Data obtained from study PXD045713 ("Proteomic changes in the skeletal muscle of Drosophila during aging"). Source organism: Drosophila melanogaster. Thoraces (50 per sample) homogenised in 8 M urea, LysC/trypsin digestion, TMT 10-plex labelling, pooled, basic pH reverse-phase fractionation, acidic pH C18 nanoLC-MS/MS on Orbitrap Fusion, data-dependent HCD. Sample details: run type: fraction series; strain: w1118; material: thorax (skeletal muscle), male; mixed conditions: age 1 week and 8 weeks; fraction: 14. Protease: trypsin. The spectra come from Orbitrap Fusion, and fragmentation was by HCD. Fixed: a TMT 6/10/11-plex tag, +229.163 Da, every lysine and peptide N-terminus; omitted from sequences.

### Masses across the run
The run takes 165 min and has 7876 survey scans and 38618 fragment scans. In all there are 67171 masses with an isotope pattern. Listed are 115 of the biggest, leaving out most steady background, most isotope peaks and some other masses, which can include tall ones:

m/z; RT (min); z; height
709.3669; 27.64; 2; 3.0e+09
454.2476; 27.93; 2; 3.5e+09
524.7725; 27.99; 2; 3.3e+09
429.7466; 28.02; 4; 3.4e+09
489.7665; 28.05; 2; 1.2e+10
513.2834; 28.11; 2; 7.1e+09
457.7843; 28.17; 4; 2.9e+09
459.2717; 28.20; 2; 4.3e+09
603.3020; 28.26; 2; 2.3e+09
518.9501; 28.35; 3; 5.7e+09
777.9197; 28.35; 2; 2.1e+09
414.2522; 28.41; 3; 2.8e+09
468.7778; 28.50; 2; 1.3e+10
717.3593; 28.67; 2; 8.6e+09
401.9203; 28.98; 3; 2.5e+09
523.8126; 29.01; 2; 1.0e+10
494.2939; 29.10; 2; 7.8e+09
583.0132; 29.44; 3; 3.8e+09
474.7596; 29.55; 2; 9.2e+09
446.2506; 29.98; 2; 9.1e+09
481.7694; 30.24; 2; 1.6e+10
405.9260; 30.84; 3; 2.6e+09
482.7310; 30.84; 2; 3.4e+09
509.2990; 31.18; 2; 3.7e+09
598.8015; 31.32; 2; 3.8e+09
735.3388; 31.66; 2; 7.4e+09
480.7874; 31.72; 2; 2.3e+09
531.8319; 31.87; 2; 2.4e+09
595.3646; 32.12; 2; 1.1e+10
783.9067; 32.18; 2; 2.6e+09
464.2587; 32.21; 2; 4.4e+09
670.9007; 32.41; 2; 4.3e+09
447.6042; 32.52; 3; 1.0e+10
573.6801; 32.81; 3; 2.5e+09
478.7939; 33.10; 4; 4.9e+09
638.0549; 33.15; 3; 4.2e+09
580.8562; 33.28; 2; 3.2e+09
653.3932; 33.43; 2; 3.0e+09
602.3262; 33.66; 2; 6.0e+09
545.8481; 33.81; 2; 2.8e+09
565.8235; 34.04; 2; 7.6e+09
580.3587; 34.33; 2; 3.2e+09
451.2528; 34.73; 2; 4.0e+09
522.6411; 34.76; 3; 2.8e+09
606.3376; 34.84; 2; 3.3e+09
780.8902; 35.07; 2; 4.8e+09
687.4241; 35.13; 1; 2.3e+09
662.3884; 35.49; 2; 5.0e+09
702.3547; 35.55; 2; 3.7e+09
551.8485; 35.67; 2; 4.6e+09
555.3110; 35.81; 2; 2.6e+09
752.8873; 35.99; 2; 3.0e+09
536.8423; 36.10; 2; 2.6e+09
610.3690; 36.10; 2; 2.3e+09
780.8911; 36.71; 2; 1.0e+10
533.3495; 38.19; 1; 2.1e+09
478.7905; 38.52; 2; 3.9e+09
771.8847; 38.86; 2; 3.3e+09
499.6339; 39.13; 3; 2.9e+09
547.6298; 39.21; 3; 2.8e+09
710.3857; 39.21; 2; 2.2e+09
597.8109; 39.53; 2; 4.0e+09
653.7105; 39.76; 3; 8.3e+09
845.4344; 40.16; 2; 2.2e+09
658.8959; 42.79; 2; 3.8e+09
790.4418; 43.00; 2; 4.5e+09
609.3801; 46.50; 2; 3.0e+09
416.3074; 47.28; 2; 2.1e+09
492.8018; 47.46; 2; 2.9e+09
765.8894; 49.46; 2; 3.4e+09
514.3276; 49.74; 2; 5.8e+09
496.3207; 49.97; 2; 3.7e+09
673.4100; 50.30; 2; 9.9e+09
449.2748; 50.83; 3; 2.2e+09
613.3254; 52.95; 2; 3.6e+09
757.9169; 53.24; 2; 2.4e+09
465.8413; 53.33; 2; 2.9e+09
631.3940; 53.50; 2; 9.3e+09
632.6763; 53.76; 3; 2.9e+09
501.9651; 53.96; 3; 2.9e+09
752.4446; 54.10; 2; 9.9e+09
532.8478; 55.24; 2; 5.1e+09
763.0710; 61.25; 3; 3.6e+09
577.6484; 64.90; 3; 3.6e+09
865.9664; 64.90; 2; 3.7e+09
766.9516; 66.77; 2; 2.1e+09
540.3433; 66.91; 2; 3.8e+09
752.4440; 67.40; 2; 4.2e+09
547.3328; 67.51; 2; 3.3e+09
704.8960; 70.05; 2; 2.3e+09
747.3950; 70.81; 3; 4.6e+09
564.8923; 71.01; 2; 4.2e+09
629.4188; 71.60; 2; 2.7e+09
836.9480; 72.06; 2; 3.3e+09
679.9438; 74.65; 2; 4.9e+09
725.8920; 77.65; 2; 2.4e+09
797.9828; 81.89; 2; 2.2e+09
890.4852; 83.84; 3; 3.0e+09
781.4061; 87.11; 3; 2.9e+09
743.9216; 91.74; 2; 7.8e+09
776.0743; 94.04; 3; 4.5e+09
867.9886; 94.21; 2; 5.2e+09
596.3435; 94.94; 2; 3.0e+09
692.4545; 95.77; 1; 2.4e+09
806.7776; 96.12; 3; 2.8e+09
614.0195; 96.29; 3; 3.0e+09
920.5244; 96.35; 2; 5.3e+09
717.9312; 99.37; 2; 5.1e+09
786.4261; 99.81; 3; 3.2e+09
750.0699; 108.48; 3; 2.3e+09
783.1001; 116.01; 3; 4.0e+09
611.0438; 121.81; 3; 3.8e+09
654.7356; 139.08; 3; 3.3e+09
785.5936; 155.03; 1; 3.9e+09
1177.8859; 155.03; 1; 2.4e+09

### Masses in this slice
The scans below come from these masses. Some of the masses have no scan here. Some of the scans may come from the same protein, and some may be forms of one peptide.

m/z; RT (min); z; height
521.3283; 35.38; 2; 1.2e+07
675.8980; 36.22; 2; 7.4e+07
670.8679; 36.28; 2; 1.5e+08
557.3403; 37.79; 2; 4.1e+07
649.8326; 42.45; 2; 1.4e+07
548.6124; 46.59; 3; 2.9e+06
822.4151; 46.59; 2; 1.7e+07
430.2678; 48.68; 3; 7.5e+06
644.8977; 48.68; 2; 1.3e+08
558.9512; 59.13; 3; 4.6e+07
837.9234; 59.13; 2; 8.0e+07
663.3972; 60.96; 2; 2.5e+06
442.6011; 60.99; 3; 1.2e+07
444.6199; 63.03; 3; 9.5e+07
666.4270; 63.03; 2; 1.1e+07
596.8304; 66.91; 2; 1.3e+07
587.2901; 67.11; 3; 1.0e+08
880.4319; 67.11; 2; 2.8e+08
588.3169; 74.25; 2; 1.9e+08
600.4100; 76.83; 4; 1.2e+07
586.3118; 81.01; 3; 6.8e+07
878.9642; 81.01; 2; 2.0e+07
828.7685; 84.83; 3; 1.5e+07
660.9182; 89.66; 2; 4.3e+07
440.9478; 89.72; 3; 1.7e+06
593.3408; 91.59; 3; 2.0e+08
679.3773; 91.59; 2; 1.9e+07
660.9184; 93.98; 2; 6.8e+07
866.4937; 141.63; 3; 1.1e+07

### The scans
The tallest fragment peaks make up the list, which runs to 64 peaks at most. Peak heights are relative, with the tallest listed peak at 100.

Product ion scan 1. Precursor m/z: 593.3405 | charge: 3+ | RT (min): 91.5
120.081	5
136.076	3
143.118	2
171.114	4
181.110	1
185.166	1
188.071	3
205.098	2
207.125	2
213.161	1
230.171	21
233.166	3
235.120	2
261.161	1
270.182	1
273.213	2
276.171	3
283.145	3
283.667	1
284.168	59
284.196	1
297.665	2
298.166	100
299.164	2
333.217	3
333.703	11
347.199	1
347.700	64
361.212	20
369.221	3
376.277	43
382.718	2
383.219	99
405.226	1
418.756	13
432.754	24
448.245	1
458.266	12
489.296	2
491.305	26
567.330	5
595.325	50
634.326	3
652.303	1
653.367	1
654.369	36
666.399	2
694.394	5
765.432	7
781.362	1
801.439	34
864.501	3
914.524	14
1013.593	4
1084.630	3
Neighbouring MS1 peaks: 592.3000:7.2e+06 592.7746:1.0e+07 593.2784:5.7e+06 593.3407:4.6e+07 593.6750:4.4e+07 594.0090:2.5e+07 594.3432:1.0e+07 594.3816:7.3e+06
What it could be:
#1 MPHVAVLFYDK - 99%
Protein: Hulk, isoform F (hlk, E1JGY6)
Fragment annotation:
376.277 → y1
491.305 → y2
654.369 → y3
801.439 → y4
914.524 → y5
1013.593 → y6
1084.630 → y7
361.212 → b1
458.266 → b2
595.325 → b3
298.166 → b3(2+)
694.394 → b4
347.700 → b4(2+)
765.432 → b5
383.219 → b5(2+)
864.501 → b6
432.754 → b6(2+)
489.296 → b7(2+)
333.217 → a1
567.330 → a3
666.399 → a4
143.118 → int. VA-28
171.114 → int. VA
185.166 → int. VL-28
207.125 → int. PH-28
213.161 → int. VL
233.166 → int. LF-28
235.120 → int. PH
261.161 → int. LF
270.182 → int. VAV
284.196 → int. AVL
405.226 → int. PHVA
120.081 → F immonium
136.076 → Y immonium
230.171 → cleaved tag

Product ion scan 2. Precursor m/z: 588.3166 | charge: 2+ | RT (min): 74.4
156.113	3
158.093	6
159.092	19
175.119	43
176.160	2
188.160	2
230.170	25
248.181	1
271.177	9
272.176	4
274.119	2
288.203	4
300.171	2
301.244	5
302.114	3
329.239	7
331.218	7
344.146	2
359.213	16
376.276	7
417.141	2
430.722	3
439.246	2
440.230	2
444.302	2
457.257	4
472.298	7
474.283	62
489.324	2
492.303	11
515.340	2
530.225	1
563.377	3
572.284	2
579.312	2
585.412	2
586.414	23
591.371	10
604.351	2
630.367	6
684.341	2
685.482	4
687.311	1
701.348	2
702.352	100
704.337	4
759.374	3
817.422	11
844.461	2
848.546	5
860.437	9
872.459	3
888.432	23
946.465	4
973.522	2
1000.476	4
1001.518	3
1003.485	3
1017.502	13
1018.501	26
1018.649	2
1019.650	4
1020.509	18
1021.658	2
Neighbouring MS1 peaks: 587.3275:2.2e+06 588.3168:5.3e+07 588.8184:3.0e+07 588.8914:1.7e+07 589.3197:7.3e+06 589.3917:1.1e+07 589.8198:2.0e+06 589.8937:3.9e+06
What it could be:
#1 ELDDWLR - 98%
Protein: Clathrin light chain (Clc, Q9VWA1)
Fragment annotation:
175.119 → y1
288.203 → y2
474.283 → y3
704.337 → y5
817.422 → y6
359.213 → b1
472.298 → b2
702.352 → b4
888.432 → b5
1001.518 → b6
158.093 → y1-17
271.177 → y2-17
457.257 → y3-17
572.284 → y4-17
687.311 → y5-17
684.341 → b4-18
331.218 → a1
444.302 → a2
860.437 → a5
973.522 → a6
579.312 → prec-18(2+)
272.176 → int. WL-28
274.119 → int. DW-28
300.171 → int. WL
302.114 → int. DW
344.146 → int. LDD
417.141 → int. DDW
530.225 → int. LDDW
159.092 → W immonium
230.170 → cleaved tag

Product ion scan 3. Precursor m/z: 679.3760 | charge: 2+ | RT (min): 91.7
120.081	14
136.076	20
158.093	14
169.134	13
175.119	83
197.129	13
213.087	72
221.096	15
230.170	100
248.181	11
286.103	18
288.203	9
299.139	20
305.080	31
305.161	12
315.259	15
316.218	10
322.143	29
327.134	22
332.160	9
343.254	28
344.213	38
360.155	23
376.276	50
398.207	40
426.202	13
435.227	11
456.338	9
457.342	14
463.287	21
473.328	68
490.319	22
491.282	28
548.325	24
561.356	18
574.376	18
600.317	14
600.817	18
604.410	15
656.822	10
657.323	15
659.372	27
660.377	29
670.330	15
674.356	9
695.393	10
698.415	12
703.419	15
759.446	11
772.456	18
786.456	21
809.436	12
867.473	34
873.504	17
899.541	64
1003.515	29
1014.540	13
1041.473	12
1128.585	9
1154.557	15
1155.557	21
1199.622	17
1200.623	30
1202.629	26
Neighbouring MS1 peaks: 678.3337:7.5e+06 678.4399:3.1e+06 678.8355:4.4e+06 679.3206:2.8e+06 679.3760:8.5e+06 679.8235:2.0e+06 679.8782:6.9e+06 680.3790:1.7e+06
What it could be:
#1 NFPALTYFR - 99%
Protein: Hulk, isoform F (hlk, E1JGY6)
Fragment annotation:
175.119 → y1
867.473 → y7
1014.540 → y8
344.213 → b1
491.282 → b2
659.372 → b4
772.456 → b5
873.504 → b6
158.093 → y1-17
305.161 → y2-17
316.218 → a1
463.287 → a2
120.081 → F immonium
136.076 → Y immonium
230.170 → cleaved tag

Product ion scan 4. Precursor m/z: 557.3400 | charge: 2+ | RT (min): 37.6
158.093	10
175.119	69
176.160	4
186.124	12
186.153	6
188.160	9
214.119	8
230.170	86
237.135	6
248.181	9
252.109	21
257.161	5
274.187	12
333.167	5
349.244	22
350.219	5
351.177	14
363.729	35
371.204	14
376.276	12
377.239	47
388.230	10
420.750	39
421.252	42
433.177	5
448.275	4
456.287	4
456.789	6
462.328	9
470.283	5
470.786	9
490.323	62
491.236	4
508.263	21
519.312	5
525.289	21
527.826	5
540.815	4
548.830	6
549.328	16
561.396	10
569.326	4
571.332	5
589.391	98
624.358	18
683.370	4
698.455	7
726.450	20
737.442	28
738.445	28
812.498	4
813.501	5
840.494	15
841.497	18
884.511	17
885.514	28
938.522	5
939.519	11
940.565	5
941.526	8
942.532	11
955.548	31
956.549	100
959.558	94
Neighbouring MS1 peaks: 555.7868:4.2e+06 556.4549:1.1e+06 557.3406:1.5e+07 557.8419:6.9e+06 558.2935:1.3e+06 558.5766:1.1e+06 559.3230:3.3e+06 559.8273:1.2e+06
What it could be:
#1 FLVHNVR - 99%
Protein: Large ribosomal subunit protein eL32 (RpL32, P04359)
Fragment annotation:
175.119 → y1
274.187 → y2
388.230 → y3
525.289 → y4
624.358 → y5
737.442 → y6
377.239 → b1
490.323 → b2
589.391 → b3
726.450 → b4
363.729 → b4(2+)
840.494 → b5
420.750 → b5(2+)
470.283 → b6(2+)
158.093 → y1-17
257.161 → y2-17
371.204 → y3-17
508.263 → y4-17
349.244 → a1
462.328 → a2
561.396 → a3
698.455 → a4
812.498 → a5
548.830 → prec-17(2+)
186.124 → int. NV-28
214.119 → int. NV
237.135 → int. VH
252.109 → int. HN
350.219 → int. LVH
351.177 → int. VHN
230.170 → cleaved tag
421.252 → b5(2+) isotope

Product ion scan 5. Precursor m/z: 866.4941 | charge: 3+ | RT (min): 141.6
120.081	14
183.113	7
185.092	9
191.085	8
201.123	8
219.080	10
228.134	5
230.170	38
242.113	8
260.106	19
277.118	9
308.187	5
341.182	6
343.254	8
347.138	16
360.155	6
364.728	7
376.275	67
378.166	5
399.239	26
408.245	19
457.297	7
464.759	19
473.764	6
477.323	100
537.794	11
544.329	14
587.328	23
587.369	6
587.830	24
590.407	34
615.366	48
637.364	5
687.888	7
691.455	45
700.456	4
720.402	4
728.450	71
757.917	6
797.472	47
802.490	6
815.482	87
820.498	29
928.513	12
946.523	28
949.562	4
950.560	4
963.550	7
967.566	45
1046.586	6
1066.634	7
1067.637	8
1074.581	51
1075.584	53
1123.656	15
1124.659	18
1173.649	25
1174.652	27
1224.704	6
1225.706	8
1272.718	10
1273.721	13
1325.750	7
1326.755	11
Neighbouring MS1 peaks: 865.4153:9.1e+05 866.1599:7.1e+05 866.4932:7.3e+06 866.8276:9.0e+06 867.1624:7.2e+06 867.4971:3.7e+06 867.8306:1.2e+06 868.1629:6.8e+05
What it could be:
#1 INSALSMQVVTTGVFETLTK - 99%
Protein: Neprilysin-like 21 (Nepl21, Q9Y136)
Fragment annotation:
376.275 → y1
477.323 → y2
590.407 → y3
691.455 → y4
820.498 → y5
967.566 → y6
1066.634 → y7
1123.656 → y8
1224.704 → y9
1325.750 → y10
343.254 → b1
457.297 → b2
544.329 → b3
615.366 → b4
728.450 → b5
815.482 → b6
946.523 → b7
1074.581 → b8
1173.649 → b9
1272.718 → b10
802.490 → y5-18
949.562 → y6-18
797.472 → b6-18
928.513 → b7-18
587.369 → a4
700.456 → a5
1046.586 → a8
183.113 → int. LS-18
191.085 → int. SM-28
201.123 → int. LS
219.080 → int. SM
228.134 → int. QV
260.106 → int. MQ
277.118 → int. FE
347.138 → int. SMQ
360.155 → int. FET-18
378.166 → int. FET
120.081 → F immonium
230.170 → cleaved tag
950.560 → y6-18 isotope
1067.637 → y7 isotope
1075.584 → b8 isotope
1124.659 → y8 isotope
1174.652 → b9 isotope
1225.706 → y9 isotope
1273.721 → b10 isotope
1326.755 → y10 isotope

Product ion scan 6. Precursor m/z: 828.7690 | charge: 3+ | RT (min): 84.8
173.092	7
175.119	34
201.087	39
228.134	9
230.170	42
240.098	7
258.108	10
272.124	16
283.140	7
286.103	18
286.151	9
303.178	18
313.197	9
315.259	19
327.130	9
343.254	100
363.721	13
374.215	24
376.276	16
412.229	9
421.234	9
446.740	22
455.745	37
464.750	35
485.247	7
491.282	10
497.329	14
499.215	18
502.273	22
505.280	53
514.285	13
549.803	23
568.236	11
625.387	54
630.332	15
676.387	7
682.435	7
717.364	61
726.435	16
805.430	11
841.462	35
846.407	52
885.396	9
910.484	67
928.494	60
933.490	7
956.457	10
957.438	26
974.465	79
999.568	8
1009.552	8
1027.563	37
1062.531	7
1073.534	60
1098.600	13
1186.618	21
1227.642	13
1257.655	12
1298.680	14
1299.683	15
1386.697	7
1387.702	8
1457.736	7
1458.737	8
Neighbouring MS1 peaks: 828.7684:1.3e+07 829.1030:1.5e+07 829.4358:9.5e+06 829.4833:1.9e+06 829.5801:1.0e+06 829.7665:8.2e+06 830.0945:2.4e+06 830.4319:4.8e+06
What it could be:
#1 IPGQTDSVAEALVQESQQAQR - 99%
Protein: GH07340p (Dmel\CG7556, Q9VWL4)
Fragment annotation:
175.119 → y1
303.178 → y2
374.215 → y3
502.273 → y4
630.332 → y5
717.364 → y6
846.407 → y7
974.465 → y8
1073.534 → y9
1186.618 → y10
1257.655 → y11
1386.697 → y12
1457.736 → y13
343.254 → b1
497.329 → b3
625.387 → b4
726.435 → b5
841.462 → b6
928.494 → b7
1027.563 → b8
1098.600 → b9
1227.642 → b10
1298.680 → b11
286.151 → y2-17
485.247 → y4-17
956.457 → y8-18
957.438 → y8-17
910.484 → b7-18
1009.552 → b8-18
315.259 → a1
999.568 → a8
173.092 → int. AE-28
201.087 → int. AE
228.134 → int. VQ
240.098 → int. QE-18
258.108 → int. QE
272.124 → int. AEA
283.140 → int. PGQ
499.215 → int. PGQTD
230.170 → cleaved tag
1299.683 → b11 isotope
1387.702 → y12 isotope
1458.737 → y13 isotope

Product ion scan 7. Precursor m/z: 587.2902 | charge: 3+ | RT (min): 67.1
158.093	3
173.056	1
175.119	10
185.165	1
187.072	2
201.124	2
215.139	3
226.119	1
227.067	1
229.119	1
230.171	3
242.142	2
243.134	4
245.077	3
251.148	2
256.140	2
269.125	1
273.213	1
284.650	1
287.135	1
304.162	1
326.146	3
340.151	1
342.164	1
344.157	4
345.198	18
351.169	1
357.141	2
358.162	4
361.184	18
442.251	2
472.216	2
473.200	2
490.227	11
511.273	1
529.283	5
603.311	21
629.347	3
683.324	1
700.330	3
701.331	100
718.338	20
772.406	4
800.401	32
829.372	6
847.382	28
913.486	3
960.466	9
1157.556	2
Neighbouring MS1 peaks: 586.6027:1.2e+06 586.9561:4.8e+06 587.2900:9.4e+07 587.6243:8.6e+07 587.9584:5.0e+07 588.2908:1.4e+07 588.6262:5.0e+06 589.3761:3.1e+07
What it could be:
#1 DPSGDVIEDLEGER - 99%
Protein: Hulk, isoform F (hlk, E1JGY6)
Fragment annotation:
175.119 → y1
304.162 → y2
361.184 → y3
490.227 → y4
603.311 → y5
718.338 → y6
847.382 → y7
960.466 → y8
345.198 → b1
442.251 → b2
529.283 → b3
701.331 → b5
800.401 → b6
913.486 → b7
1157.556 → b9
158.093 → y1-17
287.135 → y2-17
344.157 → y3-17
472.216 → y4-18
473.200 → y4-17
700.330 → y6-18
829.372 → y7-18
511.273 → b3-18
683.324 → b5-18
772.406 → a6
173.056 → int. GD
187.072 → int. EG
201.124 → int. DL-28
215.139 → int. IE-28
227.067 → int. ED-18
229.119 → int. DL
243.134 → int. IE
245.077 → int. ED
340.151 → int. IED-18
357.141 → int. PSGD
358.162 → int. IED
230.171 → cleaved tag

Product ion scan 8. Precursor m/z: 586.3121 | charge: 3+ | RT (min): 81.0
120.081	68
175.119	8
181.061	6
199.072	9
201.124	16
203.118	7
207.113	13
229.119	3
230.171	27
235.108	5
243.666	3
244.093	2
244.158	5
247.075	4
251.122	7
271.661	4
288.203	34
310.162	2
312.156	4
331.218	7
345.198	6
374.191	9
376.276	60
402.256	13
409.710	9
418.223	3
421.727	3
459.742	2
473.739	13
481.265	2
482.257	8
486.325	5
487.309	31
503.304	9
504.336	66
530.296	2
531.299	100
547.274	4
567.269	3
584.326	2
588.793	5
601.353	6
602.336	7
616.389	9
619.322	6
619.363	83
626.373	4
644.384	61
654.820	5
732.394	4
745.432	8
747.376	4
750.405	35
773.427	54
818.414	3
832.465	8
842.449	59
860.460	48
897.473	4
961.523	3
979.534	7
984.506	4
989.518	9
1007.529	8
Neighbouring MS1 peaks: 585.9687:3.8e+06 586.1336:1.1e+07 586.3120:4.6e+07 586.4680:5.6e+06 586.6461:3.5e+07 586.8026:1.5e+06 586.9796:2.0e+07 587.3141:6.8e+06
What it could be:
#1 TAEIESFMDQK - 99%
Protein: Neprilysin-like 21 (Nepl21, Q9Y136)
Fragment annotation:
376.276 → y1
504.336 → y2
619.363 → y3
750.405 → y4
897.473 → y5
984.506 → y6
331.218 → b1
402.256 → b2
531.299 → b3
644.384 → b4
773.427 → b5
860.460 → b6
1007.529 → b7
486.325 → y2-18
487.309 → y2-17
244.158 → y2-17(2+)
601.353 → y3-18
602.336 → y3-17
732.394 → y4-18
626.373 → b4-18
842.449 → b6-18
989.518 → b7-18
503.304 → a3
616.389 → a4
745.432 → a5
832.465 → a6
979.534 → a7
207.113 → int. SF-28
235.108 → int. SF
244.093 → int. DQ
247.075 → int. MD
120.081 → F immonium
230.171 → cleaved tag

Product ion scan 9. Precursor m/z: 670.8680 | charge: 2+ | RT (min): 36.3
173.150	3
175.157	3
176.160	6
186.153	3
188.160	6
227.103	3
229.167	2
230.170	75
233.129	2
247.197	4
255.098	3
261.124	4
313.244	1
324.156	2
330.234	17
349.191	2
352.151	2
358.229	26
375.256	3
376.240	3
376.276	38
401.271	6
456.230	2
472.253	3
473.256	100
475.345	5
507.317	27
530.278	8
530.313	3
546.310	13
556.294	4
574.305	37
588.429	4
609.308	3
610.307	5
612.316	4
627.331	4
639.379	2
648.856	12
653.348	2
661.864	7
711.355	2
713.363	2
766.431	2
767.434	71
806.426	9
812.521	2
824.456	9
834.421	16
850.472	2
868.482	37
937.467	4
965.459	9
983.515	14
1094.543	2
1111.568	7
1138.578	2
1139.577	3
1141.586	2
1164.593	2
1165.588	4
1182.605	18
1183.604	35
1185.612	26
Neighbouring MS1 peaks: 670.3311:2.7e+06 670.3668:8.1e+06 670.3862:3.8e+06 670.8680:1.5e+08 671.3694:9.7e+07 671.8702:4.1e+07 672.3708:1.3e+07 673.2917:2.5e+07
What it could be:
#1 QDTPYMK - 95%
Protein: Neprilysin-like 21 (Nepl21, Q9Y136)
Fragment annotation:
376.276 → y1
507.317 → y2
767.434 → y4
868.482 → y5
983.515 → y6
358.229 → b1
473.256 → b2
574.305 → b3
834.421 → b5
965.459 → b6
850.472 → y5-18
456.230 → b2-17
556.294 → b3-18
653.348 → b4-18
330.234 → a1
546.310 → a3
806.426 → a5
937.467 → a6
661.864 → prec-18(2+)
233.129 → int. PY-28
261.124 → int. PY
230.170 → cleaved tag

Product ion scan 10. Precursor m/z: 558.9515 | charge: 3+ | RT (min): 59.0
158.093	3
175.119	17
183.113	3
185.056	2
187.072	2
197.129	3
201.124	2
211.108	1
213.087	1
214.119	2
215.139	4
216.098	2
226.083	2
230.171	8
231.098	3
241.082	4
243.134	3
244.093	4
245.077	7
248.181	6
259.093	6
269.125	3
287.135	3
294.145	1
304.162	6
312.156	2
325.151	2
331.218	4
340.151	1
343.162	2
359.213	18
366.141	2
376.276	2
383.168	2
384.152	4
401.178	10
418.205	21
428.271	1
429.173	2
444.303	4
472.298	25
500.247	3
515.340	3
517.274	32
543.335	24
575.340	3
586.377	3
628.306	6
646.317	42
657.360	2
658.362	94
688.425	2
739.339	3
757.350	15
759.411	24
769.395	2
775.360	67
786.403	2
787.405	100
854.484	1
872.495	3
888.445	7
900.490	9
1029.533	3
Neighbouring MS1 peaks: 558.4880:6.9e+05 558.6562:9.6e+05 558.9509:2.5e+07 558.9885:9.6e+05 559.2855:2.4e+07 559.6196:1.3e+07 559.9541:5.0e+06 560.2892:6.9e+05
What it could be:
#1 ELADEIEEVNER - 99%
Protein: Hulk, isoform F (hlk, E1JGY6)
Fragment annotation:
175.119 → y1
304.162 → y2
418.205 → y3
517.274 → y4
646.317 → y5
775.360 → y6
888.445 → y7
359.213 → b1
472.298 → b2
543.335 → b3
658.362 → b4
787.405 → b5
900.490 → b6
1029.533 → b7
158.093 → y1-17
287.135 → y2-17
401.178 → y3-17
500.247 → y4-17
628.306 → y5-18
757.350 → y6-18
769.395 → b5-18
331.218 → a1
444.303 → a2
515.340 → a3
759.411 → a5
872.495 → a6
187.072 → int. AD
214.119 → int. VN
215.139 → int. EI-28
216.098 → int. NE-28
226.083 → int. NE-18
231.098 → int. EE-28
241.082 → int. EE-18
243.134 → int. EI
244.093 → int. NE
245.077 → int. DE
259.093 → int. EE
325.151 → int. EVN-18
343.162 → int. EVN
230.171 → cleaved tag

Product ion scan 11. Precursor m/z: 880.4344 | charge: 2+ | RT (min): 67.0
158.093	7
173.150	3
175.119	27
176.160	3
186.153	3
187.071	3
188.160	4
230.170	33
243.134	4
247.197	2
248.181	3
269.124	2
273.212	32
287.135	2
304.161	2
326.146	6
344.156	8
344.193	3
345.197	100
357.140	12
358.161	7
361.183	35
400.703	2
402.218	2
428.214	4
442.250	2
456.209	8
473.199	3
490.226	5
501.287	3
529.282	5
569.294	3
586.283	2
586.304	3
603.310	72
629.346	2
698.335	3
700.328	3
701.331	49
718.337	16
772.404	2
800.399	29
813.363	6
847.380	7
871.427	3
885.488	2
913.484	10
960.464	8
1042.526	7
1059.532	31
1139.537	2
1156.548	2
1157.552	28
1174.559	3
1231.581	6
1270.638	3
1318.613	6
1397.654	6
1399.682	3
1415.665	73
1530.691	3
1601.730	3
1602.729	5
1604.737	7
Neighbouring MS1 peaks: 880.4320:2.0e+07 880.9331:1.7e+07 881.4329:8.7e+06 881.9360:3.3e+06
Same neutral mass as scan 7, at another charge and at about the same time. The peaks in common include scan 7's y1, y2, y3, y4, y5, y6, y7 and y8.
What it could be:
#1 DPSGDVIEDLEGER - 99%
Protein: Hulk, isoform F (hlk, E1JGY6)
Fragment annotation:
175.119 → y1
304.161 → y2
361.183 → y3
490.226 → y4
603.310 → y5
718.337 → y6
847.380 → y7
960.464 → y8
1059.532 → y9
1174.559 → y10
1231.581 → y11
1318.613 → y12
1415.665 → y13
345.197 → b1
442.250 → b2
529.282 → b3
586.304 → b4
701.331 → b5
800.399 → b6
913.484 → b7
1042.526 → b8
1157.552 → b9
1270.638 → b10
1399.682 → b11
158.093 → y1-17
287.135 → y2-17
344.156 → y3-17
473.199 → y4-17
586.283 → y5-17
700.328 → y6-18
1156.548 → y10-18
1397.654 → y13-18
1139.537 → b9-18
501.287 → a3
772.404 → a6
885.488 → a7
871.427 → prec-18(2+)
187.071 → int. EG
243.134 → int. IE
357.140 → int. PSGD
358.161 → int. IED
456.209 → int. PSGDV
569.294 → int. PSGDVI
230.170 → cleaved tag

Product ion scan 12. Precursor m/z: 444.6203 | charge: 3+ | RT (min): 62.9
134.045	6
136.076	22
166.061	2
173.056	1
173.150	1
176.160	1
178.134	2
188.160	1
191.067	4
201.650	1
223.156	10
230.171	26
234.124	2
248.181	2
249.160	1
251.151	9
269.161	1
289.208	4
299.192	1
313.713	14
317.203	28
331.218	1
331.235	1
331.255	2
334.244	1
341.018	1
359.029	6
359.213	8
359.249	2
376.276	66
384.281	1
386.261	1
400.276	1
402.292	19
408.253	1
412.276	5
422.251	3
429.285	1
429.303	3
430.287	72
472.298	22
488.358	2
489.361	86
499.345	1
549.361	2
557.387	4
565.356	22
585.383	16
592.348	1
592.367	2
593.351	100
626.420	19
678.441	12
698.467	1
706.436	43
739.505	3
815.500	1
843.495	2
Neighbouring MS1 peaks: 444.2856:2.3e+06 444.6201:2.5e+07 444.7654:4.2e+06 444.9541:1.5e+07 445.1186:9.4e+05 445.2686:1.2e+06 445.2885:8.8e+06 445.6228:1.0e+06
What it could be:
#1 SIYLHLK - 99%
Protein: Clathrin light chain (Clc, Q9VWA1)
Fragment annotation:
376.276 → y1
489.361 → y2
626.420 → y3
313.713 → y3(2+)
739.505 → y4
317.203 → b1
430.287 → b2
593.351 → b3
706.436 → b4
843.495 → b5
422.251 → b5(2+)
359.249 → y1-17
412.276 → b2-18
289.208 → a1
402.292 → a2
565.356 → a3
678.441 → a4
815.500 → a5
223.156 → int. LH-28
251.151 → int. LH
136.076 → Y immonium
230.171 → cleaved tag

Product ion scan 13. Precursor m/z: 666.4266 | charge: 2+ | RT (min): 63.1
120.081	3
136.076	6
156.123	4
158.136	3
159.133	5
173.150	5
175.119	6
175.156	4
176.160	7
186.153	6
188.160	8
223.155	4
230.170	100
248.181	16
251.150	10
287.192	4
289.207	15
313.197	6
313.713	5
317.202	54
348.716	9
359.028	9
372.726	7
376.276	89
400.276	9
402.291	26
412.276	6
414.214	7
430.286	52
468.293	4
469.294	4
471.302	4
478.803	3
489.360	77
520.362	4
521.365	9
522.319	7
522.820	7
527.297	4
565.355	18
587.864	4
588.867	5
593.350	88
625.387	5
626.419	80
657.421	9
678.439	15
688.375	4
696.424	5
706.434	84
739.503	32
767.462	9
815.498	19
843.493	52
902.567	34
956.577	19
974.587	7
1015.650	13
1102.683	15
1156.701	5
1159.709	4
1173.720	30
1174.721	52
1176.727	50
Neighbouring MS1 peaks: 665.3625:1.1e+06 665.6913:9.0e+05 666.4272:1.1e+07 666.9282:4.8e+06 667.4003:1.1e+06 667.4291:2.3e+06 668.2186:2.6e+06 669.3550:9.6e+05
Same neutral mass as scan 12, in a different charge state and at about the same time. Shared peaks include that scan's b2, b3, b4, b5, y1, y2, y3 and y4.
What it could be:
#1 SIYLHLK - 99%
Protein: Clathrin light chain (Clc, Q9VWA1)
Fragment annotation:
376.276 → y1
489.360 → y2
626.419 → y3
739.503 → y4
902.567 → y5
1015.650 → y6
317.202 → b1
430.286 → b2
593.350 → b3
706.434 → b4
843.493 → b5
956.577 → b6
412.276 → b2-18
289.207 → a1
402.291 → a2
565.355 → a3
678.439 → a4
815.498 → a5
657.421 → prec-18(2+)
223.155 → int. LH-28
251.150 → int. LH
414.214 → int. YLH
527.297 → int. IYLH
136.076 → Y immonium
230.170 → cleaved tag

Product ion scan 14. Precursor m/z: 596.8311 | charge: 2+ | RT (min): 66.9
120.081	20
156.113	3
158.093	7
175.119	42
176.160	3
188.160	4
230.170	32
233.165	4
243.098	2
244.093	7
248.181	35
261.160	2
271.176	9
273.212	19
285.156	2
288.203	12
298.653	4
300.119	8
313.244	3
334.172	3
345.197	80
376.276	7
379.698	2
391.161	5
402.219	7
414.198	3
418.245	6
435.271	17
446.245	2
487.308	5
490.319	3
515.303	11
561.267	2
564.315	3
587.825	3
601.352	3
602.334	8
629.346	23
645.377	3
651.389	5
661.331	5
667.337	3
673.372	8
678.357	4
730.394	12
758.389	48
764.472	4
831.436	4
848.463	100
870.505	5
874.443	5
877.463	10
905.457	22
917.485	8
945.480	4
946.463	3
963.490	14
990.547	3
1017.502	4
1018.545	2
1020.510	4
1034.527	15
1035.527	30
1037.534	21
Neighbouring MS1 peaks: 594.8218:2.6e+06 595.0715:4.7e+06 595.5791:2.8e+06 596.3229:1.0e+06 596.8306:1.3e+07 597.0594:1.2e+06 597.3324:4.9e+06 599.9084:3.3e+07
What it could be:
#1 DGINEFLR - 99%
Protein: Protein disulfide-isomerase A6 homolog (CaBP1, Q9V438)
Fragment annotation:
175.119 → y1
288.203 → y2
435.271 → y3
564.315 → y4
678.357 → y5
848.463 → y7
345.197 → b1
402.219 → b2
515.303 → b3
629.346 → b4
758.389 → b5
905.457 → b6
1018.545 → b7
158.093 → y1-17
271.176 → y2-17
418.245 → y3-17
661.331 → y5-17
831.436 → y7-17
487.308 → a3
601.352 → a4
730.394 → a5
877.463 → a6
990.547 → a7
587.825 → prec-18(2+)
233.165 → int. FL-28
244.093 → int. NE
261.160 → int. FL
285.156 → int. GIN
391.161 → int. NEF
414.198 → int. GINE
120.081 → F immonium
230.170 → cleaved tag

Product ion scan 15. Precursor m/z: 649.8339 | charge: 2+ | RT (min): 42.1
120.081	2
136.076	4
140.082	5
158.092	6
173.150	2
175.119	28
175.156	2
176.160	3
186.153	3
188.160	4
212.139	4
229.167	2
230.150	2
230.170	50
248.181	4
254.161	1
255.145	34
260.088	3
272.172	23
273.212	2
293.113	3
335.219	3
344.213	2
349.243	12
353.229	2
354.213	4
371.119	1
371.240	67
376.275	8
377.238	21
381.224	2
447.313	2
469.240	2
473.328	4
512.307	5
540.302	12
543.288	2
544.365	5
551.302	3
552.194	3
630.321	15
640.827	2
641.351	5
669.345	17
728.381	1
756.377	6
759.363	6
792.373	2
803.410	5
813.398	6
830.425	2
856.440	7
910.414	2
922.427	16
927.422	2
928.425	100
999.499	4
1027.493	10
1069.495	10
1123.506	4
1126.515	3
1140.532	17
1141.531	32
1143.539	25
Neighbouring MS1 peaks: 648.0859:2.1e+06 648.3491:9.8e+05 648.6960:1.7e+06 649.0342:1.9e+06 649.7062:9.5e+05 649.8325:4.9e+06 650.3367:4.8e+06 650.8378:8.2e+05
What it could be:
#1 FYESGDVPR - 99%
Protein: Nucleolar protein 56 (Nop56, Q8IGT5)
Fragment annotation:
175.119 → y1
272.172 → y2
371.240 → y3
543.288 → y5
630.321 → y6
759.363 → y7
922.427 → y8
377.238 → b1
540.302 → b2
669.345 → b3
756.377 → b4
813.398 → b5
928.425 → b6
1027.493 → b7
158.092 → y1-17
254.161 → y2-18
255.145 → y2-17
353.229 → y3-18
354.213 → y3-17
469.240 → y4-17
910.414 → b6-18
349.243 → a1
512.307 → a2
641.351 → a3
728.381 → a4
999.499 → a7
640.827 → prec-18(2+)
260.088 → int. SGD
293.113 → int. YE
120.081 → F immonium
136.076 → Y immonium
230.170 → cleaved tag

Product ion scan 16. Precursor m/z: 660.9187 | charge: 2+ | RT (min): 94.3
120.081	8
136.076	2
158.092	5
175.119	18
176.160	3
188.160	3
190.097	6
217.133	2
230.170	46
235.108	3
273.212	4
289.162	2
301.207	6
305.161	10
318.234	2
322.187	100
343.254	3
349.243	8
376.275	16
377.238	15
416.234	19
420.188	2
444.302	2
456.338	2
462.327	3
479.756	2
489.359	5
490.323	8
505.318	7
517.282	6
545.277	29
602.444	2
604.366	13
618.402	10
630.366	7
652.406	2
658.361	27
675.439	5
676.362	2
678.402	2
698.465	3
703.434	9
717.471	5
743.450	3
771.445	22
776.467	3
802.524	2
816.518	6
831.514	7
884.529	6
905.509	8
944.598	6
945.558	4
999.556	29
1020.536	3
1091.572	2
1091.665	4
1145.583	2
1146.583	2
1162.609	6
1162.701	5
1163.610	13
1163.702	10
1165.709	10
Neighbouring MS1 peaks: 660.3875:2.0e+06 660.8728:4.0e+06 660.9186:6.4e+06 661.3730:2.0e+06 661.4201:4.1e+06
What it could be:
#1 FLNVLEK - 99%
Protein: Probable cytochrome P450 4ac1 (Cyp4ac1, Q9VMS9)
Fragment annotation:
376.275 → y1
505.318 → y2
618.402 → y3
717.471 → y4
831.514 → y5
944.598 → y6
377.238 → b1
490.323 → b2
604.366 → b3
703.434 → b4
816.518 → b5
945.558 → b6
349.243 → a1
462.327 → a2
675.439 → a4
652.406 → prec-17(2+)
120.081 → F immonium
230.170 → cleaved tag

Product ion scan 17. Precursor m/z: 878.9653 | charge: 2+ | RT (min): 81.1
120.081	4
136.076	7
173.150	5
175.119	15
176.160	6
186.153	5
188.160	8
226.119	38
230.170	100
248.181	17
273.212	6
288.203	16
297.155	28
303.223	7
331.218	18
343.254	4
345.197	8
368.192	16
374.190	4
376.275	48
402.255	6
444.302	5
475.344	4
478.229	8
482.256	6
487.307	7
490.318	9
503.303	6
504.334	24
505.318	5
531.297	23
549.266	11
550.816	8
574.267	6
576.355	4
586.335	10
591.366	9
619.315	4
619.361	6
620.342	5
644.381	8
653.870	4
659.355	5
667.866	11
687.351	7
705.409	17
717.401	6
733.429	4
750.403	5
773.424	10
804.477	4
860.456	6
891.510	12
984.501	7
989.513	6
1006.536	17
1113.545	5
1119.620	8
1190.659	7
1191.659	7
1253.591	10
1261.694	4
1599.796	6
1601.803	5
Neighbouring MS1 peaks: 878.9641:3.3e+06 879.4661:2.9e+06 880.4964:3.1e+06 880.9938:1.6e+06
Same neutral mass as scan 8, in a different charge state and at about the same time. Recurring here: scan 8's b4, b5, b6, y1, y2, y3, y4 and y6.
What it could be:
#1 TAEIESFMDQK - 99%
Protein: Neprilysin-like 21 (Nepl21, Q9Y136)
Fragment annotation:
376.275 → y1
504.334 → y2
619.361 → y3
750.403 → y4
984.501 → y6
1113.545 → y7
331.218 → b1
402.255 → b2
531.297 → b3
644.381 → b4
773.424 → b5
860.456 → b6
1253.591 → b9
487.307 → y2-17
989.513 → b7-18
303.223 → a1
503.303 → a3
120.081 → F immonium
230.170 → cleaved tag

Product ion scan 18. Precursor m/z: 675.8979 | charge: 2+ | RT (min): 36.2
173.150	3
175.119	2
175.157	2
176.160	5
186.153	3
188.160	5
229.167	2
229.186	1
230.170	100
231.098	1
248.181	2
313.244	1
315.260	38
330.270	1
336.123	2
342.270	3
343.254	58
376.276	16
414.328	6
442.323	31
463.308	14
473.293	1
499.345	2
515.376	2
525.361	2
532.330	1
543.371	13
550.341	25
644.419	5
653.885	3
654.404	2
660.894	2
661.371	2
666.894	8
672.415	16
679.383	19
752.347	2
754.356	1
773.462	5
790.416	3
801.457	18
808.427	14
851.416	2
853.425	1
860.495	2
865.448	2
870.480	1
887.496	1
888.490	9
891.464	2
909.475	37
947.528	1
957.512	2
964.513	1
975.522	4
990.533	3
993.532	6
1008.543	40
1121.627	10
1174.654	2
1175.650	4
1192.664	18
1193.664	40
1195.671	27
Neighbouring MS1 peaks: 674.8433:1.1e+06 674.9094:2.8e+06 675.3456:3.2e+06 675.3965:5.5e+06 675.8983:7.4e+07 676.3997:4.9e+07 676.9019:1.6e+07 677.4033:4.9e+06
What it could be:
#1 IVTEESSK - 99%
Protein: LD21810p (Dmel\CG10383, Q9VJ64)
Fragment annotation:
376.276 → y1
463.308 → y2
550.341 → y3
679.383 → y4
808.427 → y5
909.475 → y6
1008.543 → y7
343.254 → b1
442.323 → b2
543.371 → b3
672.415 → b4
801.457 → b5
888.490 → b6
975.522 → b7
532.330 → y3-18
661.371 → y4-18
790.416 → y5-18
891.464 → y6-18
990.533 → y7-18
525.361 → b3-18
654.404 → b4-18
870.480 → b6-18
957.512 → b7-18
315.260 → a1
414.328 → a2
515.376 → a3
644.419 → a4
773.462 → a5
860.495 → a6
947.528 → a7
666.894 → prec-18(2+)
231.098 → int. TE
230.170 → cleaved tag

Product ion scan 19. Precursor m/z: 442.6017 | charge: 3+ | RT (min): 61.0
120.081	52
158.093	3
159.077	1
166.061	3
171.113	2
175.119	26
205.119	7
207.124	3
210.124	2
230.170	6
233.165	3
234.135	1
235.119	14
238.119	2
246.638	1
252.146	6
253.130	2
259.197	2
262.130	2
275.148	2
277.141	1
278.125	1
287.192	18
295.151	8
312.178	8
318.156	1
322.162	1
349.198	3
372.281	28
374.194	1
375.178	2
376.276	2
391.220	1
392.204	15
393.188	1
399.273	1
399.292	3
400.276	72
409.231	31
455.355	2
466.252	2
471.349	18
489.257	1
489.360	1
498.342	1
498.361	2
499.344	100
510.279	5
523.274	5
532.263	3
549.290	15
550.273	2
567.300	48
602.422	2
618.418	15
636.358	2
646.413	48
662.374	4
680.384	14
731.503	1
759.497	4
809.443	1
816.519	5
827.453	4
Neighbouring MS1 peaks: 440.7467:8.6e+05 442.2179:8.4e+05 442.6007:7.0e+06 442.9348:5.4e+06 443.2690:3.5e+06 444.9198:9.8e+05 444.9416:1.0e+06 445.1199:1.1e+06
What it could be:
#1 GIVFLGTPHR - 99%
Protein: LD21810p (Dmel\CG10383, Q9VJ64)
Fragment annotation:
175.119 → y1
312.178 → y2
409.231 → y3
205.119 → y3(2+)
510.279 → y4
567.300 → y5
680.384 → y6
827.453 → y7
287.192 → b1
400.276 → b2
499.344 → b3
646.413 → b4
759.497 → b5
816.519 → b6
158.093 → y1-17
295.151 → y2-17
391.220 → y3-18
392.204 → y3-17
246.638 → y4-18(2+)
549.290 → y5-18
550.273 → y5-17
275.148 → y5-18(2+)
662.374 → y6-18
809.443 → y7-18
259.197 → a1
372.281 → a2
471.349 → a3
618.418 → a4
731.503 → a5
159.077 → int. GT
171.113 → int. LG
207.124 → int. PH-28
235.119 → int. PH
393.188 → int. GTPH
120.081 → F immonium
230.170 → cleaved tag

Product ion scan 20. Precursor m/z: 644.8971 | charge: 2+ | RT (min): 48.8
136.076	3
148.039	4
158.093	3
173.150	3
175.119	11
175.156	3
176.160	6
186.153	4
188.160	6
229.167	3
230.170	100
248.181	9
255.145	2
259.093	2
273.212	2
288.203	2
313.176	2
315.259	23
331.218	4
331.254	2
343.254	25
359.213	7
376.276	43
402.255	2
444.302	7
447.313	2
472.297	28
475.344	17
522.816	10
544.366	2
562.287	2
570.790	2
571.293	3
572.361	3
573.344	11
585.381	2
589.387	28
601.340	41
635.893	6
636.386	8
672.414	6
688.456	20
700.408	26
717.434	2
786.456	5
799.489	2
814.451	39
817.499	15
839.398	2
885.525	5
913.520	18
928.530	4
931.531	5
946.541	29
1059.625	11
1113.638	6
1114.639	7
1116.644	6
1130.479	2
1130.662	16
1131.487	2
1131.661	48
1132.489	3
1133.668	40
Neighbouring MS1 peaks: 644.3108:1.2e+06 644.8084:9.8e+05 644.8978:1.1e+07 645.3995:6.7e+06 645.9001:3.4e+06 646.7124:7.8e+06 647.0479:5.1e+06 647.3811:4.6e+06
What it could be:
#1 IEEVNVK - 99%
Protein: Hulk, isoform F (hlk, E1JGY6)
Fragment annotation:
376.276 → y1
475.344 → y2
589.387 → y3
688.456 → y4
817.499 → y5
946.541 → y6
343.254 → b1
472.297 → b2
601.340 → b3
700.408 → b4
814.451 → b5
913.520 → b6
572.361 → y3-17
799.489 → y5-18
928.530 → y6-18
315.259 → a1
444.302 → a2
573.344 → a3
672.414 → a4
786.456 → a5
885.525 → a6
635.893 → prec-18(2+)
636.386 → prec-17(2+)
259.093 → int. EE
230.170 → cleaved tag

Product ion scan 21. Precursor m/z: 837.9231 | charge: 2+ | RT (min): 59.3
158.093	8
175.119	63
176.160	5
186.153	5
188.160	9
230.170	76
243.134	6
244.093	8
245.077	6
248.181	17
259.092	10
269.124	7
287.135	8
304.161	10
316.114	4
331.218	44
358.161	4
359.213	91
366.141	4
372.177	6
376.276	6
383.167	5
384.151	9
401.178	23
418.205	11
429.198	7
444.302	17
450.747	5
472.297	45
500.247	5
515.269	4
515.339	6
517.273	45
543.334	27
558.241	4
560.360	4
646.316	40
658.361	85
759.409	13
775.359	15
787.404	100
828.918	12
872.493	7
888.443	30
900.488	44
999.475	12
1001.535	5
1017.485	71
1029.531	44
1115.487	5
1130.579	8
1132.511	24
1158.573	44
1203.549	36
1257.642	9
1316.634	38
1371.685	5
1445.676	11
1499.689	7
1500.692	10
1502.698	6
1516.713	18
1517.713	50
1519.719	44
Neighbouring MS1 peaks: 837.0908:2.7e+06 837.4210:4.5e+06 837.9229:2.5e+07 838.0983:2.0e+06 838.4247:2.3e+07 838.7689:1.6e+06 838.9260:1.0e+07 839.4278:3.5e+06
The same neutral mass as scan 10, in a different charge state and at about the same time. Shared peaks include scan 10's b7, y1, y2, y3, y4, y5, y6 and y7.
What it could be:
#1 ELADEIEEVNER - 99%
Protein: Hulk, isoform F (hlk, E1JGY6)
Fragment annotation:
175.119 → y1
304.161 → y2
418.205 → y3
517.273 → y4
646.316 → y5
775.359 → y6
888.443 → y7
1017.485 → y8
1132.511 → y9
1203.549 → y10
1316.634 → y11
359.213 → b1
472.297 → b2
543.334 → b3
658.361 → b4
787.404 → b5
900.488 → b6
1029.531 → b7
1158.573 → b8
1257.642 → b9
1371.685 → b10
158.093 → y1-17
287.135 → y2-17
401.178 → y3-17
500.247 → y4-17
999.475 → y8-18
1115.487 → y9-17
558.241 → y9-17(2+)
331.218 → a1
444.302 → a2
515.339 → a3
759.409 → a5
872.493 → a6
1001.535 → a7
1130.579 → a8
828.918 → prec-18(2+)
243.134 → int. EI
244.093 → int. NE
245.077 → int. DE
259.092 → int. EE
316.114 → int. ADE
358.161 → int. DEI
372.177 → int. EIE
429.198 → int. LADE
230.170 → cleaved tag

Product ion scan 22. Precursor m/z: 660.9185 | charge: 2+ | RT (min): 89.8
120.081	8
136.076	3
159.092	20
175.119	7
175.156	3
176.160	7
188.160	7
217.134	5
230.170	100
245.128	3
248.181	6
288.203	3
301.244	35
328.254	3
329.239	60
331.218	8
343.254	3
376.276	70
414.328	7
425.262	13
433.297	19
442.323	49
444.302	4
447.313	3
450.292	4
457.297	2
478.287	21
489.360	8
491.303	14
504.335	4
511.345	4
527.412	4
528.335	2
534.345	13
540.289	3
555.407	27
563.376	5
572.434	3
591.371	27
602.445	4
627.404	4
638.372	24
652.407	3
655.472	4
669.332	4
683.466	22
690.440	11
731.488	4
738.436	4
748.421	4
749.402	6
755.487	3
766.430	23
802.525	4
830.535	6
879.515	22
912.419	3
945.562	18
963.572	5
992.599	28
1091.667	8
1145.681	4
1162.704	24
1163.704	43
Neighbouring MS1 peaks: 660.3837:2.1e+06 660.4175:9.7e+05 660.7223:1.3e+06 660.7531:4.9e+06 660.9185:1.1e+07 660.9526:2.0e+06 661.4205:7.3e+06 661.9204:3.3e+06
What it could be:
#1 VLLQFDK - 99%
Protein: Transcription initiation factor IIA subunit 2 (TfIIA-S, P52656)
Fragment annotation:
376.276 → y1
491.303 → y2
638.372 → y3
766.430 → y4
879.515 → y5
992.599 → y6
329.239 → b1
442.323 → b2
555.407 → b3
683.466 → b4
830.535 → b5
945.562 → b6
748.421 → y4-18
749.402 → y4-17
301.244 → a1
414.328 → a2
527.412 → a3
655.472 → a4
652.407 → prec-17(2+)
120.081 → F immonium
230.170 → cleaved tag

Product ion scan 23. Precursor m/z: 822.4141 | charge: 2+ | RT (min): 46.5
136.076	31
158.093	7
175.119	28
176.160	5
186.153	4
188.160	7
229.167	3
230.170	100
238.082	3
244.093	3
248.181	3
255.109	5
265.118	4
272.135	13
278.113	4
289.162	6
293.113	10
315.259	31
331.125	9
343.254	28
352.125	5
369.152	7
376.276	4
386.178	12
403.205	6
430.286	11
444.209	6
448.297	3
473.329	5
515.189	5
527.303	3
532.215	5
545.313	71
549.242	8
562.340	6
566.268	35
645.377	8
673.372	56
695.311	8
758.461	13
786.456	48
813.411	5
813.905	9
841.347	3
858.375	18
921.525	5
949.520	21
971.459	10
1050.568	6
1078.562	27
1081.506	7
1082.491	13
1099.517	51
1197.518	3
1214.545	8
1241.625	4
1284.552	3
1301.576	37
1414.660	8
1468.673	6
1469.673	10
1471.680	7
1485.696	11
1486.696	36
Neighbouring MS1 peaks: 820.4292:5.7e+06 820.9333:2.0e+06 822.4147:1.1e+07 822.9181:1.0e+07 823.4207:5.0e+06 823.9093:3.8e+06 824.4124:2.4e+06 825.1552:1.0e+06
What it could be:
#1 ISDQIYEYNNR - 99%
Protein: Neprilysin-like 21 (Nepl21, Q9Y136)
Fragment annotation:
175.119 → y1
289.162 → y2
403.205 → y3
566.268 → y4
695.311 → y5
858.375 → y6
971.459 → y7
1099.517 → y8
1214.545 → y9
1301.576 → y10
343.254 → b1
430.286 → b2
545.313 → b3
673.372 → b4
786.456 → b5
949.520 → b6
1078.562 → b7
1241.625 → b8
158.093 → y1-17
272.135 → y2-17
386.178 → y3-17
549.242 → y4-17
841.347 → y6-17
1081.506 → y8-18
1082.491 → y8-17
1197.518 → y9-17
1284.552 → y10-17
527.303 → b3-18
315.259 → a1
645.377 → a4
758.461 → a5
921.525 → a6
1050.568 → a7
813.411 → prec-18(2+)
813.905 → prec-17(2+)
244.093 → int. DQ
265.118 → int. YE-28
278.113 → int. YN
293.113 → int. YE
331.125 → int. SDQ
444.209 → int. SDQI
136.076 → Y immonium
230.170 → cleaved tag

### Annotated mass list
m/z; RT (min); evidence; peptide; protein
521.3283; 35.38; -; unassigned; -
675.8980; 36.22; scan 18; IVTEESSK; LD21810p (Q9VJ64)
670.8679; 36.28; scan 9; QDTPYMK; Nepl21
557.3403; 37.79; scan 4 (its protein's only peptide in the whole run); FLVHNVR; RpL32 (rests on one peptide)
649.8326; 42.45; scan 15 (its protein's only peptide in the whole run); FYESGDVPR; Nop56 (rests on one peptide)
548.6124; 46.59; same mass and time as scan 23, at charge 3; ISDQIYEYNNR; Nepl21
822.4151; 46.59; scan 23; ISDQIYEYNNR; Nepl21
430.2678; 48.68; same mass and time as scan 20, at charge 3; IEEVNVK; hlk
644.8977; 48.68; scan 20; IEEVNVK; hlk
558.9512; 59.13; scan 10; ELADEIEEVNER; hlk
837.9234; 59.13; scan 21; ELADEIEEVNER; hlk
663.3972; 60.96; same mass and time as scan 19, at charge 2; GIVFLGTPHR; LD21810p (Q9VJ64)
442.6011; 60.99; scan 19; GIVFLGTPHR; LD21810p (Q9VJ64)
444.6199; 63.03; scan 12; SIYLHLK; Clc
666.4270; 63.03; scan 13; SIYLHLK; Clc
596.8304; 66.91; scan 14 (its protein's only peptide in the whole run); DGINEFLR; CaBP1 (rests on one peptide)
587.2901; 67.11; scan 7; DPSGDVIEDLEGER; hlk
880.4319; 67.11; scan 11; DPSGDVIEDLEGER; hlk
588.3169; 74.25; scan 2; ELDDWLR; Clc
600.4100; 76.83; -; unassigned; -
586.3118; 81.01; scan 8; TAEIESFMDQK; Nepl21
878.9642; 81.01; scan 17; TAEIESFMDQK; Nepl21
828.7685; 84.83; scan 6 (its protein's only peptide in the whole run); IPGQTDSVAEALVQESQQAQR; GH07340p (Q9VWL4) (rests on one peptide)
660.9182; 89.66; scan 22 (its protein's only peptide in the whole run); VLLQFDK; TfIIA-S (rests on one peptide)
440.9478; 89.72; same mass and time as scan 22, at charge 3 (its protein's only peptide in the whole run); VLLQFDK; TfIIA-S (rests on one peptide)
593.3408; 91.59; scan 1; MPHVAVLFYDK; hlk
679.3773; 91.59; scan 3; NFPALTYFR; hlk
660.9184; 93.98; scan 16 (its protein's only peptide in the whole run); FLNVLEK; Cyp4ac1 (rests on one peptide)
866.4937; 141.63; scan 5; INSALSMQVVTTGVFETLTK; Nepl21

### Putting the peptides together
- Scans 1, 3, 7, 10, 11, 20 and 21: 5 peptides of Hulk, isoform F (hlk, E1JGY6). These scans cover residues 116-124, 503-513, 808-814, 1231-1244 and 1528-1539 of its 1786 residues.
- Scans 2, 12 and 13: 2 peptides of Clathrin light chain (Clc, Q9VWA1). These scans cover residues 138-144 and 203-209 of its 219 residues.
- Scans 5, 8, 9, 17 and 23: 4 peptides of Neprilysin-like 21 (Nepl21, Q9Y136). These scans cover residues 38-44, 52-62, 80-99 and 310-320 of its 707 residues.
- Scans 18 and 19: 2 peptides of LD21810p (Dmel\CG10383, Q9VJ64). These scans cover residues 609-618 and 689-696 of its 784 residues.